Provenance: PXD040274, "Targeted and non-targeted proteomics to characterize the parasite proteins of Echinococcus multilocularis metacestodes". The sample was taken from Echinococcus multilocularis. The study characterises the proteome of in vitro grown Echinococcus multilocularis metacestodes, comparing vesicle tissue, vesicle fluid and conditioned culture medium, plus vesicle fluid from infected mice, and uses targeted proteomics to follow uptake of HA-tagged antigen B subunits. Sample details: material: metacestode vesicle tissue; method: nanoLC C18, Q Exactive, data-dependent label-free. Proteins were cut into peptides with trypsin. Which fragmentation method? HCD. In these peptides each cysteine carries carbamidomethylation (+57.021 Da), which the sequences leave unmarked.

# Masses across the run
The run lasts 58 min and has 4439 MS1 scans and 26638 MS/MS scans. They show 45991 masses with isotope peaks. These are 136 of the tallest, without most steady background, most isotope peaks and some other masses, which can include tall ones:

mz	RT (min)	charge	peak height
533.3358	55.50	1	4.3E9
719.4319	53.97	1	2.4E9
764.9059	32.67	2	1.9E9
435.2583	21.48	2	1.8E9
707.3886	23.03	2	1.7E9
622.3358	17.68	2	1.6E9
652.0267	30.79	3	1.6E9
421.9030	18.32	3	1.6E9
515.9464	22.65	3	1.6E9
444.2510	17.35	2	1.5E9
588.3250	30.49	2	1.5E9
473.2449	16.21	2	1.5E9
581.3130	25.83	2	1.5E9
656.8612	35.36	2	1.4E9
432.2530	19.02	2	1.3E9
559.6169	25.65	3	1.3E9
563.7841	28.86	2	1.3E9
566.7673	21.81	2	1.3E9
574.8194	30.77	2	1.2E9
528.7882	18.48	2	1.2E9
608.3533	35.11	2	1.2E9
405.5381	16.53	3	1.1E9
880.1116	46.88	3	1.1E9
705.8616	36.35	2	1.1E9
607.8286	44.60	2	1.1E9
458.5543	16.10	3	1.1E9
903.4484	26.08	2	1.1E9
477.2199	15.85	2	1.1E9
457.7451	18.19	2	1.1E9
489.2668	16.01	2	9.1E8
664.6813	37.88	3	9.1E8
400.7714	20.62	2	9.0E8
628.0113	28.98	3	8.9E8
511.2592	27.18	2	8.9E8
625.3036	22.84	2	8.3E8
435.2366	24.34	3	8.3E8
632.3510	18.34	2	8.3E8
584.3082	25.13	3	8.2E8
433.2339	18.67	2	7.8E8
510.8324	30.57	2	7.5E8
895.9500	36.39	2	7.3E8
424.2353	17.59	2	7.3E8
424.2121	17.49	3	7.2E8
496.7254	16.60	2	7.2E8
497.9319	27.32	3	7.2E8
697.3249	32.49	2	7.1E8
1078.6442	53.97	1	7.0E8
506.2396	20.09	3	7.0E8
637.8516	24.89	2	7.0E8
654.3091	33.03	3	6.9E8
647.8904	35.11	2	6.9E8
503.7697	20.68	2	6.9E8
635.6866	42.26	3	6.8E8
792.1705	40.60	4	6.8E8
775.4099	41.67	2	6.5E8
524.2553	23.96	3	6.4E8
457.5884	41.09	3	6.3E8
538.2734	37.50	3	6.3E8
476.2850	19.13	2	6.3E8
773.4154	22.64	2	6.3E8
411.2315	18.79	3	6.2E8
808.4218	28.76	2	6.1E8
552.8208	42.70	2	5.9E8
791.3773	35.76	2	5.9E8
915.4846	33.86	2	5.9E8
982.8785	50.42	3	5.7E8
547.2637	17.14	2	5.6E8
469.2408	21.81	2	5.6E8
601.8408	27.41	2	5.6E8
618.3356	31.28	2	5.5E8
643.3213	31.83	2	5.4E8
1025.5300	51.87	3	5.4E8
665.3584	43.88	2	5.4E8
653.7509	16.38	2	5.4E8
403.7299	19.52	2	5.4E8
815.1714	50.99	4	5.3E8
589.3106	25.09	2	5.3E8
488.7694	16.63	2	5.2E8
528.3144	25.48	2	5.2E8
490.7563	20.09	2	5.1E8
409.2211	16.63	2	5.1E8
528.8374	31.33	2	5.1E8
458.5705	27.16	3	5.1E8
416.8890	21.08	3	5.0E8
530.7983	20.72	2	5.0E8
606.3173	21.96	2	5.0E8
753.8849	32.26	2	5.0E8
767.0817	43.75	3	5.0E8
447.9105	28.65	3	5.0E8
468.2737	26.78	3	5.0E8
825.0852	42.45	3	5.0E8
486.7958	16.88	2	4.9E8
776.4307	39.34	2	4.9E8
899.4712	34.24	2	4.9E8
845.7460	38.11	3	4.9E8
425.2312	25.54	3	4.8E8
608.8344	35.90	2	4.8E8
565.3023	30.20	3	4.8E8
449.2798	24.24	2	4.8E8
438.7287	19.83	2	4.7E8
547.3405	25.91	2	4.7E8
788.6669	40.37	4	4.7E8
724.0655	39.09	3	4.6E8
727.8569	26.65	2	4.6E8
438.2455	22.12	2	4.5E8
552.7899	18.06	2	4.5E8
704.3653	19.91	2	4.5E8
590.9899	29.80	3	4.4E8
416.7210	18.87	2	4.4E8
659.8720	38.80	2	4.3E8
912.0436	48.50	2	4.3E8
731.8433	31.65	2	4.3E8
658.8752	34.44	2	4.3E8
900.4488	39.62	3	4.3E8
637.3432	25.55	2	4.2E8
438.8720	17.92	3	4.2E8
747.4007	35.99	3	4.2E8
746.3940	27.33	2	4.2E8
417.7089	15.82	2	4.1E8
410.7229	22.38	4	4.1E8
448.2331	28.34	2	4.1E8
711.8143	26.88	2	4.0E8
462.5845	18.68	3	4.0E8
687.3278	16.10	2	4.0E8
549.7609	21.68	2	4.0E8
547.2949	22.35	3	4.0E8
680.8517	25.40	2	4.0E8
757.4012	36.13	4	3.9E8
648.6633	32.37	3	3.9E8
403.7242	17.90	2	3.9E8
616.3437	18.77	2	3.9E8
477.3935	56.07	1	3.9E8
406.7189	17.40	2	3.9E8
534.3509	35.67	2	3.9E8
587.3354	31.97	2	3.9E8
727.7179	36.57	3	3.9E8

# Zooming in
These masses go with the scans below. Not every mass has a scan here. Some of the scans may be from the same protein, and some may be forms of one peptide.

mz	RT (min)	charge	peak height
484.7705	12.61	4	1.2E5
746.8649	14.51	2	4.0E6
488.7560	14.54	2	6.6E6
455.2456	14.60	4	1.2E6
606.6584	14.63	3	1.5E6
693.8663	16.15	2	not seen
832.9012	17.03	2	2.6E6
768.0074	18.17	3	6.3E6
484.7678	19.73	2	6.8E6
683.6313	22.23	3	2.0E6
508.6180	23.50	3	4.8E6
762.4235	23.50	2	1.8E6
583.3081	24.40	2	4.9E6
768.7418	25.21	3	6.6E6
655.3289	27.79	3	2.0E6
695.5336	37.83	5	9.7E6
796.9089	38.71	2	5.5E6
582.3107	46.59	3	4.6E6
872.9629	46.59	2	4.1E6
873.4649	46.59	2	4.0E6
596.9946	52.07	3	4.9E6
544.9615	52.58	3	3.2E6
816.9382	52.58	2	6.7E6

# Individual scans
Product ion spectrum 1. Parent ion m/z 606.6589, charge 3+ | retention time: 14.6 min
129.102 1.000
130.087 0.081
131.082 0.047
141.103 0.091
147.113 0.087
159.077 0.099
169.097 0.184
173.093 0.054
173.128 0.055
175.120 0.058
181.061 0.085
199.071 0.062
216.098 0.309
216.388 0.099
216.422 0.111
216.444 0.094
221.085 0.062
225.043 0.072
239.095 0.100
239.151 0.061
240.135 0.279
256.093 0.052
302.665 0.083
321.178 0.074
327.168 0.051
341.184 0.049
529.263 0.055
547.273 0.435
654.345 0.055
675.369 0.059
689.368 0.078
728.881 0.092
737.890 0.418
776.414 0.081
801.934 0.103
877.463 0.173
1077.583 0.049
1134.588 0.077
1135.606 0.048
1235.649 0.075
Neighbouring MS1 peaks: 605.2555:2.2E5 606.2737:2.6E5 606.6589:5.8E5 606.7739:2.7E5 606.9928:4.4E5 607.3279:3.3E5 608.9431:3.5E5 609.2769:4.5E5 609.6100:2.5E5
Best hit: SQKPAATGSLTTKPESSK 0.99
Identified fragments:
  129.102 y1-H2O
  130.087 y1-NH3
  131.082 int(TG-CO)
  141.103 int(PA-CO)
  147.113 y1
  159.077 int(TG)
  169.097 int(PA)
  173.093 int(AT)
  199.071 b2-NH3
  216.098 b2
  240.135 int(PAA)
  321.178 y3
  327.168 b3-NH3
  341.184 int(PAAT)
  529.263 y5-H2O
  547.273 y5
  675.369 y6
  689.368 y14++
  728.881 y15-H2O++
  737.890 y15++
  776.414 y7
  801.934 y16++
  877.463 y8
  1077.583 y10
  1134.588 y11
  1235.649 y12

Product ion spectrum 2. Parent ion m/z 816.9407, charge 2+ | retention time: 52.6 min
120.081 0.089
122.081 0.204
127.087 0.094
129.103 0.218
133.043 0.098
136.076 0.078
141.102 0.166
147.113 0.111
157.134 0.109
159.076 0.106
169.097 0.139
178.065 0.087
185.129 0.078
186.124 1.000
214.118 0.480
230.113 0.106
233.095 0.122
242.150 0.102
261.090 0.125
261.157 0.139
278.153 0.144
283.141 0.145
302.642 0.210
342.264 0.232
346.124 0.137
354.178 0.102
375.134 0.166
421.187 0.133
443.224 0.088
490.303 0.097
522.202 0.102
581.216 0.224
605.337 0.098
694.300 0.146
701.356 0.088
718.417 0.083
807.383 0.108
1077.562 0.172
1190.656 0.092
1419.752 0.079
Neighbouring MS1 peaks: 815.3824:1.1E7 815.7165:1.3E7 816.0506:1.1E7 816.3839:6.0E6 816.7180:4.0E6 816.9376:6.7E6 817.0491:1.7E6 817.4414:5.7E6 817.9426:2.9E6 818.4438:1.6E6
Best hit: NVSAAIDMLLDLVMK 0.99
Identified fragments:
  129.103 y1-H2O
  147.113 y1
  157.134 int(AI-CO)
  159.076 int(SA)
  185.129 int(AI)
  186.124 a2
  214.118 b2
  230.113 int(SAA)
  278.153 y2
  283.141 b3-H2O
  354.178 b4-H2O
  443.224 b5
  490.303 y4
  605.337 y5
  718.417 y6
  1077.562 y9
  1190.656 y10
  1419.752 y13
Probable co-eluting peptide: MENFITMTEDIAIQLLCCNK/3 at m/z 815.38, with b2 261.090, y2 261.157, b3 375.134, y3 421.187, b4 522.202, y4 581.216, y5 694.300, y6 807.383

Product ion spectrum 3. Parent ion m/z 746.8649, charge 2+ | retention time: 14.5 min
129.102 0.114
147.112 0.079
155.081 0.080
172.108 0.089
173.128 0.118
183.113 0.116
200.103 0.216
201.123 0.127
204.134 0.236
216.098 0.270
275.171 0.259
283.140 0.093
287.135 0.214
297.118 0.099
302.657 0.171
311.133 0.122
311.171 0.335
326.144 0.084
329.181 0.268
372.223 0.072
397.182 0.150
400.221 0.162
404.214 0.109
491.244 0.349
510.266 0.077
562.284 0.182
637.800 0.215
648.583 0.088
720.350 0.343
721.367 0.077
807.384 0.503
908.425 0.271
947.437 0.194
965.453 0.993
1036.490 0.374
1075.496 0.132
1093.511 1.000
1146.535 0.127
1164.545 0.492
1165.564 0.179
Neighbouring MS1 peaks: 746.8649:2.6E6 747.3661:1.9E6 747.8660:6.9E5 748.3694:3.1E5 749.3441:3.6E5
Best hit: LSQAGAGTSGTASEAGK 0.99
Identified fragments:
  129.102 y1-H2O
  147.112 y1
  172.108 int(QA-CO)
  173.128 a2
  183.113 b2-H2O
  200.103 int(QA)
  201.123 b2
  204.134 y2
  216.098 int(SQ)
  275.171 y3
  287.135 int(SQA)
  311.171 b3-H2O
  329.181 b3
  372.223 a4
  400.221 b4
  404.214 y4
  491.244 y5
  510.266 b6-H2O
  562.284 y6
  637.800 y15-H2O++
  720.350 y8
  807.384 y9
  908.425 y10
  947.437 y11-H2O
  965.453 y11
  1036.490 y12
  1075.496 y13-H2O
  1093.511 y13
  1146.535 y14-H2O
  1164.545 y14

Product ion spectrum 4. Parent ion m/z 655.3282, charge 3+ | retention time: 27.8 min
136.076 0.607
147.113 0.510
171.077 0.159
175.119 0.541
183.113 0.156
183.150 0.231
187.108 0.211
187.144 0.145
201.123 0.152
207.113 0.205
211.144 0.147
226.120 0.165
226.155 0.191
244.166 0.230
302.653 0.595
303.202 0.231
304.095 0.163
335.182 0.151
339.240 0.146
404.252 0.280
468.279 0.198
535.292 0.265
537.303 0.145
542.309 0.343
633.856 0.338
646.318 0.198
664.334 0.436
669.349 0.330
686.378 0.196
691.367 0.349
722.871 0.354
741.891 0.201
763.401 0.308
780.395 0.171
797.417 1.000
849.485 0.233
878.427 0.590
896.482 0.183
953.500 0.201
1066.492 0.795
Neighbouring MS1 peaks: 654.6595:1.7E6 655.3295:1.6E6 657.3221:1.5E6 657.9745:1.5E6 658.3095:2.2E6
Best hit: KPLESNQVGMDVEMTGVK selected as M+2 0.99
Identified fragments:
  147.113 y1
  183.150 int(PL-CO)
  211.144 int(PL)
  226.155 b2
  303.202 y3
  304.095 int(GMD)
  335.182 b6++
  339.240 b3
  404.252 y4
  468.279 b4
  535.292 y5
  537.303 b5-H2O
  646.318 y6-H2O
  664.334 y6
  669.349 b6
  763.401 y7
  780.395 b7-NH3
  797.417 b7
  878.427 y8
  896.482 b8
  953.500 b9
  1066.492 y10

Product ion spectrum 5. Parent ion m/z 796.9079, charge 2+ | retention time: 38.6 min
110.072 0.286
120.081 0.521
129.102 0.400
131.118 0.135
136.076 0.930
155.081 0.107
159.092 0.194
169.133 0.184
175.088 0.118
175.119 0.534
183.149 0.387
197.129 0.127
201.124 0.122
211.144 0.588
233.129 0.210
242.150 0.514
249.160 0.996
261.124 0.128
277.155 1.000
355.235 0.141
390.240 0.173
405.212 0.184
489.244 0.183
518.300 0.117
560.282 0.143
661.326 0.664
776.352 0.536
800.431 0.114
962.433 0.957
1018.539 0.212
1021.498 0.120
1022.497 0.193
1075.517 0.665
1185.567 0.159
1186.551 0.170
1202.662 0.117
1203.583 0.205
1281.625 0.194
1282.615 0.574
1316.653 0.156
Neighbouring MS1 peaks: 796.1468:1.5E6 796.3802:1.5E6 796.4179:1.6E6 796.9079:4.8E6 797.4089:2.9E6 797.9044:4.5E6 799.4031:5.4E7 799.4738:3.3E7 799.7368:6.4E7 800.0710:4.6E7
Best hit: LYLQLWDTAGQER 0.99
Identified fragments:
  136.076 Imm-Y
  159.092 Imm-W
  175.119 y1
  242.150 int(LQ)
  249.160 a2
  277.155 b2
  355.235 int(LQL)
  390.240 b3
  405.212 int(YLQ)
  489.244 y4
  518.300 b4
  560.282 y5
  661.326 y6
  776.352 y7
  800.431 b6-NH3
  962.433 y8
  1075.517 y9
  1185.567 y10-H2O
  1186.551 y10-NH3
  1203.583 y10
  1316.653 y11

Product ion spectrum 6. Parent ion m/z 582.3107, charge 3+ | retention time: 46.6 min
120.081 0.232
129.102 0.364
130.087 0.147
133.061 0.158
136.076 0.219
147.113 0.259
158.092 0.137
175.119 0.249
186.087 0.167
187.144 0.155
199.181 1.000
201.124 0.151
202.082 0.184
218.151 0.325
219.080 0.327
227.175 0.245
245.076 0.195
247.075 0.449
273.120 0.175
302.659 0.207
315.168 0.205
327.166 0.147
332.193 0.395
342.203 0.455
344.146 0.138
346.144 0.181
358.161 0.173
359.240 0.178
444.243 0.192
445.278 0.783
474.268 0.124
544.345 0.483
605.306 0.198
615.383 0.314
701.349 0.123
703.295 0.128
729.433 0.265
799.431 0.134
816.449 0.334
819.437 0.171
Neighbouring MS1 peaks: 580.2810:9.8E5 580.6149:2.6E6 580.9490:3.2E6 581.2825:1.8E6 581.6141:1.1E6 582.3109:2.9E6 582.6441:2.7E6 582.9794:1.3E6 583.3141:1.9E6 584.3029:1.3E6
Best hit: LIDMVDELSNAVLNAK 0.99
Identified fragments:
  129.102 y1-H2O
  130.087 y1-NH3
  147.113 y1
  158.092 int(NA-CO)
  186.087 int(NA)
  199.181 a2
  201.124 y2-NH3
  202.082 int(SN)
  218.151 y2
  219.080 int(DM-CO)
  227.175 b2
  245.076 int(DE)
  247.075 int(DM)
  273.120 int(SNA)
  315.168 y3-NH3
  332.193 y3
  342.203 b3
  344.146 int(VDE)
  346.144 int(DMV)
  358.161 int(DEL)
  445.278 y4
  544.345 y5
  615.383 y6
  729.433 y7
  799.431 y8-NH3
  816.449 y8

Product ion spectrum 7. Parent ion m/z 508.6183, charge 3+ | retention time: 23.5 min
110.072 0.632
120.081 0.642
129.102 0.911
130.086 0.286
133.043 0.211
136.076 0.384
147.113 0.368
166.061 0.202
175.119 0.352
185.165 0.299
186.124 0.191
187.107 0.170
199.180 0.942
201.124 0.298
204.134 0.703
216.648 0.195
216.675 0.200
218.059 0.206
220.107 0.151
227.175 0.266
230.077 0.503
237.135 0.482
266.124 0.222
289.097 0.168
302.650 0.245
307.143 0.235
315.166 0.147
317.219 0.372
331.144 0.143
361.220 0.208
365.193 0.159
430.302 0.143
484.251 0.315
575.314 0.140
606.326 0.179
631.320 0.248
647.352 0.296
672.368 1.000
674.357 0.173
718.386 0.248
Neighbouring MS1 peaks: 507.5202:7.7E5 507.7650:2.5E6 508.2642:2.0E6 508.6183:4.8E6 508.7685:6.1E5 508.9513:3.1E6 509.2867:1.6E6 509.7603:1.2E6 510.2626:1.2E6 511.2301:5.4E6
Best hit: LLVHQSQAGCIIGK 0.99
Identified fragments:
  110.072 Imm-H
  129.102 y1-H2O
  130.086 y1-NH3
  133.043 Imm-C(cam)
  147.113 y1
  186.124 y2-H2O
  187.107 y2-NH3
  199.180 a2
  204.134 y2
  227.175 b2
  289.097 int(AGC)
  317.219 y3
  331.144 int(GCI)
  365.193 int(VHQ)
  430.302 y4
  647.352 y6
  718.386 y7
Probable co-eluting peptide: GGDLPVDVSR/2 at m/z 507.76, with y1 175.119, b3 230.077, y3 361.220, y5 575.314, y6 672.368

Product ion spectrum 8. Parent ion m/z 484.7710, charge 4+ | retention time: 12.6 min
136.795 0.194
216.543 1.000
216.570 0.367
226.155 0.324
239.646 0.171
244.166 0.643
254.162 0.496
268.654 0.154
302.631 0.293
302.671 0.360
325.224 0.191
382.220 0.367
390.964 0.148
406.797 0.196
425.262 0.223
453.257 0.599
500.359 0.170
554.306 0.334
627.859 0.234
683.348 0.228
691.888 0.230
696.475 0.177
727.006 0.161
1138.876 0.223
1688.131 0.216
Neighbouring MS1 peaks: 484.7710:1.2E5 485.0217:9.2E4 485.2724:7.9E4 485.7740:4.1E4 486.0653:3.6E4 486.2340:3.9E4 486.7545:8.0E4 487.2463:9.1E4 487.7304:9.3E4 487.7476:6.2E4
Best hit: RPQATEDGGEKAPVKKPK 0.90
Identified fragments:
  226.155 y2-H2O
  244.166 y2
  254.162 b2
  268.654 b5-H2O++
  325.224 int(PVK)
  382.220 b3
  425.262 a4
  453.257 b4
  500.359 y4
  554.306 b5
  683.348 b6
  691.888 y13++
  696.475 y6

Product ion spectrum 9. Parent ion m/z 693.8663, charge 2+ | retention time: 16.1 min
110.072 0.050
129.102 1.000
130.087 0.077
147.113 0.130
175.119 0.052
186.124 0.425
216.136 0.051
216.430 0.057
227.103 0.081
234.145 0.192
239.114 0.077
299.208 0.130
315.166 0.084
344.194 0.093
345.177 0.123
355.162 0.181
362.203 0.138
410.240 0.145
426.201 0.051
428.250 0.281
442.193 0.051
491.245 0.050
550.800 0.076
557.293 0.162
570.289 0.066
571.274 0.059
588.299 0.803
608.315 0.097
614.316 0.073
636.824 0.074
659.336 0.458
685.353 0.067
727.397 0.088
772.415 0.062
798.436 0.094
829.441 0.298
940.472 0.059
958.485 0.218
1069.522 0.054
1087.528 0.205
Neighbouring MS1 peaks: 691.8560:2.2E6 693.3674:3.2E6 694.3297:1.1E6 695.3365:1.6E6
Best hit: LGKEEGIAPEQSK selected as M+1 0.99
Identified fragments:
  129.102 y1-H2O
  130.087 y1-NH3
  147.113 y1
  186.124 int(GK)
  216.136 y2-H2O
  227.103 int(PE)
  234.145 y2
  299.208 b3
  315.166 int(GKE)
  344.194 y3-H2O
  345.177 y3-NH3
  355.162 int(PEQ)
  362.203 y3
  410.240 b4-H2O
  426.201 int(APEQ)
  428.250 b4
  442.193 int(PEQS)
  491.245 y4
  557.293 b5
  570.289 y5-H2O
  571.274 y5-NH3
  588.299 y5
  608.315 y11++
  614.316 b6
  636.824 y12++
  659.336 y6
  727.397 b7
  772.415 y7
  798.436 b8
  829.441 y8
  940.472 y9-H2O
  958.485 y9
  1069.522 y10-H2O
  1087.528 y10

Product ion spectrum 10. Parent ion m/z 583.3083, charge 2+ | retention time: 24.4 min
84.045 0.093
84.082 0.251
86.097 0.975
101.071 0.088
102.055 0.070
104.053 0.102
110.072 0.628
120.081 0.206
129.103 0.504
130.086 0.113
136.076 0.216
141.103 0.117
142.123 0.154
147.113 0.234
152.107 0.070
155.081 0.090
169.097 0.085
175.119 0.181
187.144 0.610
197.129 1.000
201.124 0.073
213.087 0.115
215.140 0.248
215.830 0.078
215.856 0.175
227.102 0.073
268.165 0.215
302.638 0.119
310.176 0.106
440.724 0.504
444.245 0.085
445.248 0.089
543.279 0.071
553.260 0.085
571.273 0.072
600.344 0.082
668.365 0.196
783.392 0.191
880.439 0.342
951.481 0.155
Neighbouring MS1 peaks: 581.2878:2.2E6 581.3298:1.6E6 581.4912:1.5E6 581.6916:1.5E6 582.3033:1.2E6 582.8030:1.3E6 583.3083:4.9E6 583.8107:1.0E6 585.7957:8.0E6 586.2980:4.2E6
Best hit: LTAPDGSTLYK 0.99
Identified fragments:
  84.082 Imm-K-NH3
  86.097 Imm-L/I
  129.103 y1-H2O
  130.086 y1-NH3
  136.076 Imm-Y
  141.103 int(AP-CO)
  147.113 y1
  169.097 int(AP)
  187.144 a2
  197.129 b2-H2O
  213.087 int(PD)
  215.140 b2
  268.165 b3-H2O
  310.176 y2
  440.724 y8++
  571.273 int(PDGSTL)
  668.365 y6
  783.392 y7
  880.439 y8
  951.481 y9

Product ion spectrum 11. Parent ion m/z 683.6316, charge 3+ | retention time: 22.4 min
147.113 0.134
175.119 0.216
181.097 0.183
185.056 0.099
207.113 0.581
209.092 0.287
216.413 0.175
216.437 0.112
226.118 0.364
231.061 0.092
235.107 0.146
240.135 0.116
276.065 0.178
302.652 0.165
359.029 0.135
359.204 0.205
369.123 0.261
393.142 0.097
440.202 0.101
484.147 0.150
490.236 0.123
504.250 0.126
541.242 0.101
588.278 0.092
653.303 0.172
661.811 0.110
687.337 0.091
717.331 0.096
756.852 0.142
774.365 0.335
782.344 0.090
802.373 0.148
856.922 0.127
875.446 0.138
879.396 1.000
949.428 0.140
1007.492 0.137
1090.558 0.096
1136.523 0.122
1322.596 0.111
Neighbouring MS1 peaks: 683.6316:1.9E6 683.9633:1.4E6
Best hit: EPCDPQWEKPEYSNGGR 0.99
Identified fragments:
  175.119 y1
  209.092 b2-H2O
  226.118 int(PQ)
  276.065 int(CD)
  369.123 b3-H2O
  440.202 y8++
  484.147 b4-H2O
  490.236 y5
  504.250 y9++
  541.242 int(PQWE)
  653.303 y6
  661.811 y11++
  717.331 y12-NH3++
  774.365 y13++
  782.344 y7
  879.396 y8
  1007.492 y9
  1136.523 y10

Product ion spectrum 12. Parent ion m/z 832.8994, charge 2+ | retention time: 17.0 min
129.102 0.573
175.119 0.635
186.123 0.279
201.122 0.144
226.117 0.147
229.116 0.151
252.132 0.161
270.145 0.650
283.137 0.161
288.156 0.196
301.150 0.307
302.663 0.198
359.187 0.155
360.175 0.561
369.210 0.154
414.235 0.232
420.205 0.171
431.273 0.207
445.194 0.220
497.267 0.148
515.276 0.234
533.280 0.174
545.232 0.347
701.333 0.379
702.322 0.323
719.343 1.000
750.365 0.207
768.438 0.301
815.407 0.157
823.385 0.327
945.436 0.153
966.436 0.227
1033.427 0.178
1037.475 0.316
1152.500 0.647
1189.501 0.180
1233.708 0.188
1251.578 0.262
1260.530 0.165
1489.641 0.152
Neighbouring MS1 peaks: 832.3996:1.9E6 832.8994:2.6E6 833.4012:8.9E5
Best hit: GKDLVDATDTTQSGEK 0.99
Identified fragments:
  129.102 y1-H2O
  186.123 b2
  283.137 b3-H2O
  301.150 b3
  414.235 b4
  420.205 y4
  750.365 y7
  966.436 y9
  1037.475 y10
  1152.500 y11
  1251.578 y12

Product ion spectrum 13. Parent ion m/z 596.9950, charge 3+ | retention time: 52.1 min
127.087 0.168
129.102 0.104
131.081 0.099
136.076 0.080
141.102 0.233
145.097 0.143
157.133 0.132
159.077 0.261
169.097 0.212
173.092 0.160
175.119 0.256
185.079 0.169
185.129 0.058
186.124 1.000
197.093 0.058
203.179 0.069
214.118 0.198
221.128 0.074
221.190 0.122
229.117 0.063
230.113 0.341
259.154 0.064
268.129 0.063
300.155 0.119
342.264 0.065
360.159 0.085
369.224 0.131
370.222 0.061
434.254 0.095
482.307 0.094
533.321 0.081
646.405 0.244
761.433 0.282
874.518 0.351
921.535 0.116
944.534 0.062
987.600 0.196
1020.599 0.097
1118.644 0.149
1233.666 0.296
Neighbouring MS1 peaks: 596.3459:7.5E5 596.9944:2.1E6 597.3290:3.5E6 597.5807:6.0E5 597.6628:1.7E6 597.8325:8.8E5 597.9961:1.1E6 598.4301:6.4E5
Relative to scan 2, this peptide measures about 156.10 Da heavier. The peaks in common include scan 2's b2. Shifted by that mass: scan 2's y2 to 434.254 (y3 here), y4 to 646.405 (y5 here), y5 to 761.433 (y6 here), y6 to 874.518 (y7 here), y9 to 1233.666 (y10 here).
Best hit: NVSAAIDMLLDLVMKR 0.99
Identified fragments:
  131.081 int(SA-CO)
  157.133 int(AI-CO)
  159.077 int(SA)
  175.119 y1
  185.129 int(AI)
  186.124 a2
  197.093 b2-NH3
  214.118 b2
  229.117 int(ID)
  230.113 int(SAA)
  300.155 int(AID)
  360.159 int(IDM)
  434.254 y3
  533.321 y4
  646.405 y5
  761.433 y6
  874.518 y7
  987.600 y8
  1118.644 y9
  1233.666 y10

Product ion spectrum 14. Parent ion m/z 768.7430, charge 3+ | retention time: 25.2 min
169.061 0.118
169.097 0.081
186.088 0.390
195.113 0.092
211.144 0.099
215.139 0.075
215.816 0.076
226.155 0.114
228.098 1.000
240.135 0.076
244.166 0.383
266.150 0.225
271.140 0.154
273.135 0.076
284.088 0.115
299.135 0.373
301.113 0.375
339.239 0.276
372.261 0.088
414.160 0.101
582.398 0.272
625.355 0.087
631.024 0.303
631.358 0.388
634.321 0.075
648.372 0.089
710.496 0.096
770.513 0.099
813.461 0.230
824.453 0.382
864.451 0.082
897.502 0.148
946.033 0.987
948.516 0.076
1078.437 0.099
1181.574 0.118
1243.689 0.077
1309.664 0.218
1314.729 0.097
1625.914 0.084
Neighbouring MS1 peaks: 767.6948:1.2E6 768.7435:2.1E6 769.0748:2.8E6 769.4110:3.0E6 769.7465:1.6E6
Best hit: [Acetyl]-ANADPPAPTIASESTEKPLKPK 0.99
Identified fragments:
  169.097 int(PA)
  186.088 int(NA)
  195.113 int(PP)
  211.144 int(PL)
  215.139 int(TI)
  226.155 y2-H2O
  228.098 b2
  244.166 y2
  266.150 int(PPA)
  271.140 a3
  299.135 b3
  301.113 int(NAD)
  339.239 int(KPL)
  372.261 y3
  414.160 b4
  582.398 y5
  710.496 y6
  813.461 y15++
  897.502 y17++
  946.033 y18++
  1243.689 y11
  1314.729 y12
  1625.914 y15

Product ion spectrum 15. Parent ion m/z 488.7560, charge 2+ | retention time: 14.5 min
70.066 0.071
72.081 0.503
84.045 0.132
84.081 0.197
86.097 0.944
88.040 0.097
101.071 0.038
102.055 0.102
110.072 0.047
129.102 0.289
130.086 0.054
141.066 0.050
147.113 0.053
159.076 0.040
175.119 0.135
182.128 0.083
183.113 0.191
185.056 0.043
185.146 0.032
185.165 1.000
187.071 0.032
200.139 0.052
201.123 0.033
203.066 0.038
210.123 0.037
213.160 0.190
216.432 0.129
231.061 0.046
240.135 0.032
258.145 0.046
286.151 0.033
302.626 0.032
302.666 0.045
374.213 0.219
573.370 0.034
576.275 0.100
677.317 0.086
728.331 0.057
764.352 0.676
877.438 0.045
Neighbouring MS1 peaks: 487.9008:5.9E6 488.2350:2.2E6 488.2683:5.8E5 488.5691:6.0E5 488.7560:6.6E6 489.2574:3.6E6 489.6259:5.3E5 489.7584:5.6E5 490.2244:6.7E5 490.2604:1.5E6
Best hit: VISTSDAQR 0.99
Identified fragments:
  72.081 Imm-V
  84.045 Imm-Q-NH3
  86.097 Imm-L/I
  88.040 Imm-D
  101.071 Imm-Q
  159.076 int(DA-CO)
  175.119 y1
  183.113 int(IS-H2O)
  185.056 int(SD-H2O)
  185.165 a2
  187.071 int(DA)
  201.123 int(IS)
  203.066 int(SD)
  213.160 b2
  286.151 y2-NH3
  374.213 y3
  576.275 y5
  677.317 y6
  764.352 y7
  877.438 y8

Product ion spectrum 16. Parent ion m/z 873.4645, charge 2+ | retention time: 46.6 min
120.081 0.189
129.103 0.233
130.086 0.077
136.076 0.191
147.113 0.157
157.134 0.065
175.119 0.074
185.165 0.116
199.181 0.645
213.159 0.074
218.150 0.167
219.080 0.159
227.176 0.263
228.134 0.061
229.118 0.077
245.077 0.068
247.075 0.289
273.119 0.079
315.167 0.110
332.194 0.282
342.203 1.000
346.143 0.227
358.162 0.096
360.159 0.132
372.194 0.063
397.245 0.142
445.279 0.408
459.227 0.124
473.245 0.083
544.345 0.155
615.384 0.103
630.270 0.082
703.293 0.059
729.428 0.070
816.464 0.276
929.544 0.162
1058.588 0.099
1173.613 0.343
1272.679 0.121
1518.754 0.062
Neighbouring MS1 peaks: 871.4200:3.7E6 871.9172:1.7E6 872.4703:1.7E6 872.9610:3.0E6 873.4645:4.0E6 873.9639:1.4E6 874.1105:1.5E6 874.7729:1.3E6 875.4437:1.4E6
Best hit: LIDMVDELSNAVLNAK selected as M+1 0.99
Identified fragments:
  129.103 y1-H2O
  130.086 y1-NH3
  147.113 y1
  185.165 int(VL-CO)
  199.181 a2
  213.159 int(VL)
  218.150 y2
  219.080 int(DM-CO)
  227.176 b2
  228.134 int(LN)
  229.118 int(ID)
  245.077 int(DE)
  247.075 int(DM)
  273.119 int(SNA)
  315.167 y3-NH3
  332.194 y3
  342.203 b3
  346.143 int(DMV)
  358.162 int(DEL)
  360.159 int(IDM)
  445.279 y4
  459.227 int(IDMV)
  473.245 b4
  544.345 y5
  615.384 y6
  729.428 y7
  816.464 y8
  929.544 y9
  1058.588 y10
  1173.613 y11
  1272.679 y12
  1518.754 y14

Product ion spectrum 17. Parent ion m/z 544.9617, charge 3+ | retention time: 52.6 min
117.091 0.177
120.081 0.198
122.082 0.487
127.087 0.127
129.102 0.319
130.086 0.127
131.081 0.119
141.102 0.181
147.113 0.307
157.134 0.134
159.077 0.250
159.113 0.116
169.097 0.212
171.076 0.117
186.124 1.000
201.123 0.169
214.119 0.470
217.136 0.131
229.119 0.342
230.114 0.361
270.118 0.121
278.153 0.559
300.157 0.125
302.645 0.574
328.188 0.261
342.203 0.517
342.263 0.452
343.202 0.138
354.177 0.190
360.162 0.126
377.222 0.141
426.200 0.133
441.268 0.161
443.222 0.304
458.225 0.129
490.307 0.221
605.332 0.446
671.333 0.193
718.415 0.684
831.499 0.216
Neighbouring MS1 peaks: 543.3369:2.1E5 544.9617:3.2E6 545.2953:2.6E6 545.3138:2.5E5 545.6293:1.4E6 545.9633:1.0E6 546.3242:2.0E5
Same neutral mass as scan 2, in a different charge state and at about the same time. Recurring here: scan 2's b2, b5, y1, y2, y4, y5 and y6.
Best hit: NVSAAIDMLLDLVMK 0.99
Identified fragments:
  129.102 y1-H2O
  130.086 y1-NH3
  131.081 int(SA-CO)
  147.113 y1
  159.077 int(SA)
  186.124 a2
  201.123 int(ID-CO)
  214.119 b2
  229.119 int(ID)
  230.114 int(SAA)
  278.153 y2
  300.157 int(AID)
  328.188 int(DLV)
  342.203 int(LLD)
  354.177 b4-H2O
  360.162 int(IDM)
  377.222 y3
  426.200 b5-NH3
  441.268 int(LDLV)
  443.222 b5
  490.307 y4
  605.332 y5
  671.333 b7
  718.415 y6
  831.499 y7

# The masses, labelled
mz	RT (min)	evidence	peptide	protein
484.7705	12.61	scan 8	RPQATEDGGEKAPVKKPK	Large ribosomal subunit protein eL6 (A0A068XV25)
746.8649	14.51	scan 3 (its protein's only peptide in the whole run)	LSQAGAGTSGTASEAGK	Sec1 family domain containing protein 1 (A0A068Y5N2) (rests on one peptide)
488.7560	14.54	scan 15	VISTSDAQR	Ras protein Rab 27A (A0A068XZZ8)
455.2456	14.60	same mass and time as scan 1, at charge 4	SQKPAATGSLTTKPESSK	Large ribosomal subunit protein eL6 (A0A068XV25)
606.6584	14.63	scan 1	SQKPAATGSLTTKPESSK	Large ribosomal subunit protein eL6 (A0A068XV25)
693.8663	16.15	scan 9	LGKEEGIAPEQSK selected as M+1	Transmembrane emp24 domain containing protein (A0A068Y1F0)
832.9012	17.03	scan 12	GKDLVDATDTTQSGEK	Large ribosomal subunit protein eL6 (A0A068XV25)
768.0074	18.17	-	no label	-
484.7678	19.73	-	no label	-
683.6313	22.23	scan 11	EPCDPQWEKPEYSNGGR	Eukaryotic translation initiation factor 4E type (A0A0S4MNL6)
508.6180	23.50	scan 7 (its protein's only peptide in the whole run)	LLVHQSQAGCIIGK	Heterolocus tagous nuclear ribonucleoprotein (A0A068Y5G6) (rests on one peptide)
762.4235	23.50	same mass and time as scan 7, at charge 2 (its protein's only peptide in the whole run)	LLVHQSQAGCIIGK	Heterolocus tagous nuclear ribonucleoprotein (A0A068Y5G6) (rests on one peptide)
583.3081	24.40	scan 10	LTAPDGSTLYK	Transmembrane emp24 domain containing protein (A0A068Y1F0)
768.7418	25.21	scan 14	[Acetyl]-ANADPPAPTIASESTEKPLKPK	Eukaryotic translation initiation factor 4E type (A0A0S4MNL6)
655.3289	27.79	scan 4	KPLESNQVGMDVEMTGVK selected as M+2	Large ribosomal subunit protein eL6 (A0A068XV25)
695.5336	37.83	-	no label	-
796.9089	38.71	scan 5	LYLQLWDTAGQER	Ras protein Rab 27A (A0A068XZZ8)
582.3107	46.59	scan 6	LIDMVDELSNAVLNAK	Transmembrane emp24 domain containing protein (A0A068Y1F0)
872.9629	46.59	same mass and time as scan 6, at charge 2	LIDMVDELSNAVLNAK	Transmembrane emp24 domain containing protein (A0A068Y1F0)
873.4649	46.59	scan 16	LIDMVDELSNAVLNAK selected as M+1	Transmembrane emp24 domain containing protein (A0A068Y1F0)
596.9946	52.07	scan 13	NVSAAIDMLLDLVMKR	Ras protein Rab 27A (A0A068XZZ8)
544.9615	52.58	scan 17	NVSAAIDMLLDLVMK	Ras protein Rab 27A (A0A068XZZ8)
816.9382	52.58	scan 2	NVSAAIDMLLDLVMK	Ras protein Rab 27A (A0A068XZZ8)

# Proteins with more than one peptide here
- Scans 1, 4, 8 and 12: 4 peptides of Large ribosomal subunit protein eL6 (EmuJ_000322250, A0A068XV25). These scans cover residues 158-173, 760-777, 1543-1560 and 1687-1704 of its 1933 residues.
- Scans 2, 5, 13, 15 and 17: 4 peptides of Ras protein Rab 27A (EmuJ_000347300, A0A068XZZ8). These scans cover residues 75-87, 149-157 and 176-191 of its 302 residues.
- Scans 6, 9, 10 and 16: 3 peptides of Transmembrane emp24 domain containing protein (EmuJ_000574700, A0A068Y1F0). These scans cover residues 59-69 and 115-143 of its 199 residues.
- Scans 11 and 14: 2 peptides of Eukaryotic translation initiation factor 4E type (A0A0S4MNL6). These scans cover residues 2-23 and 92-108 of its 208 residues.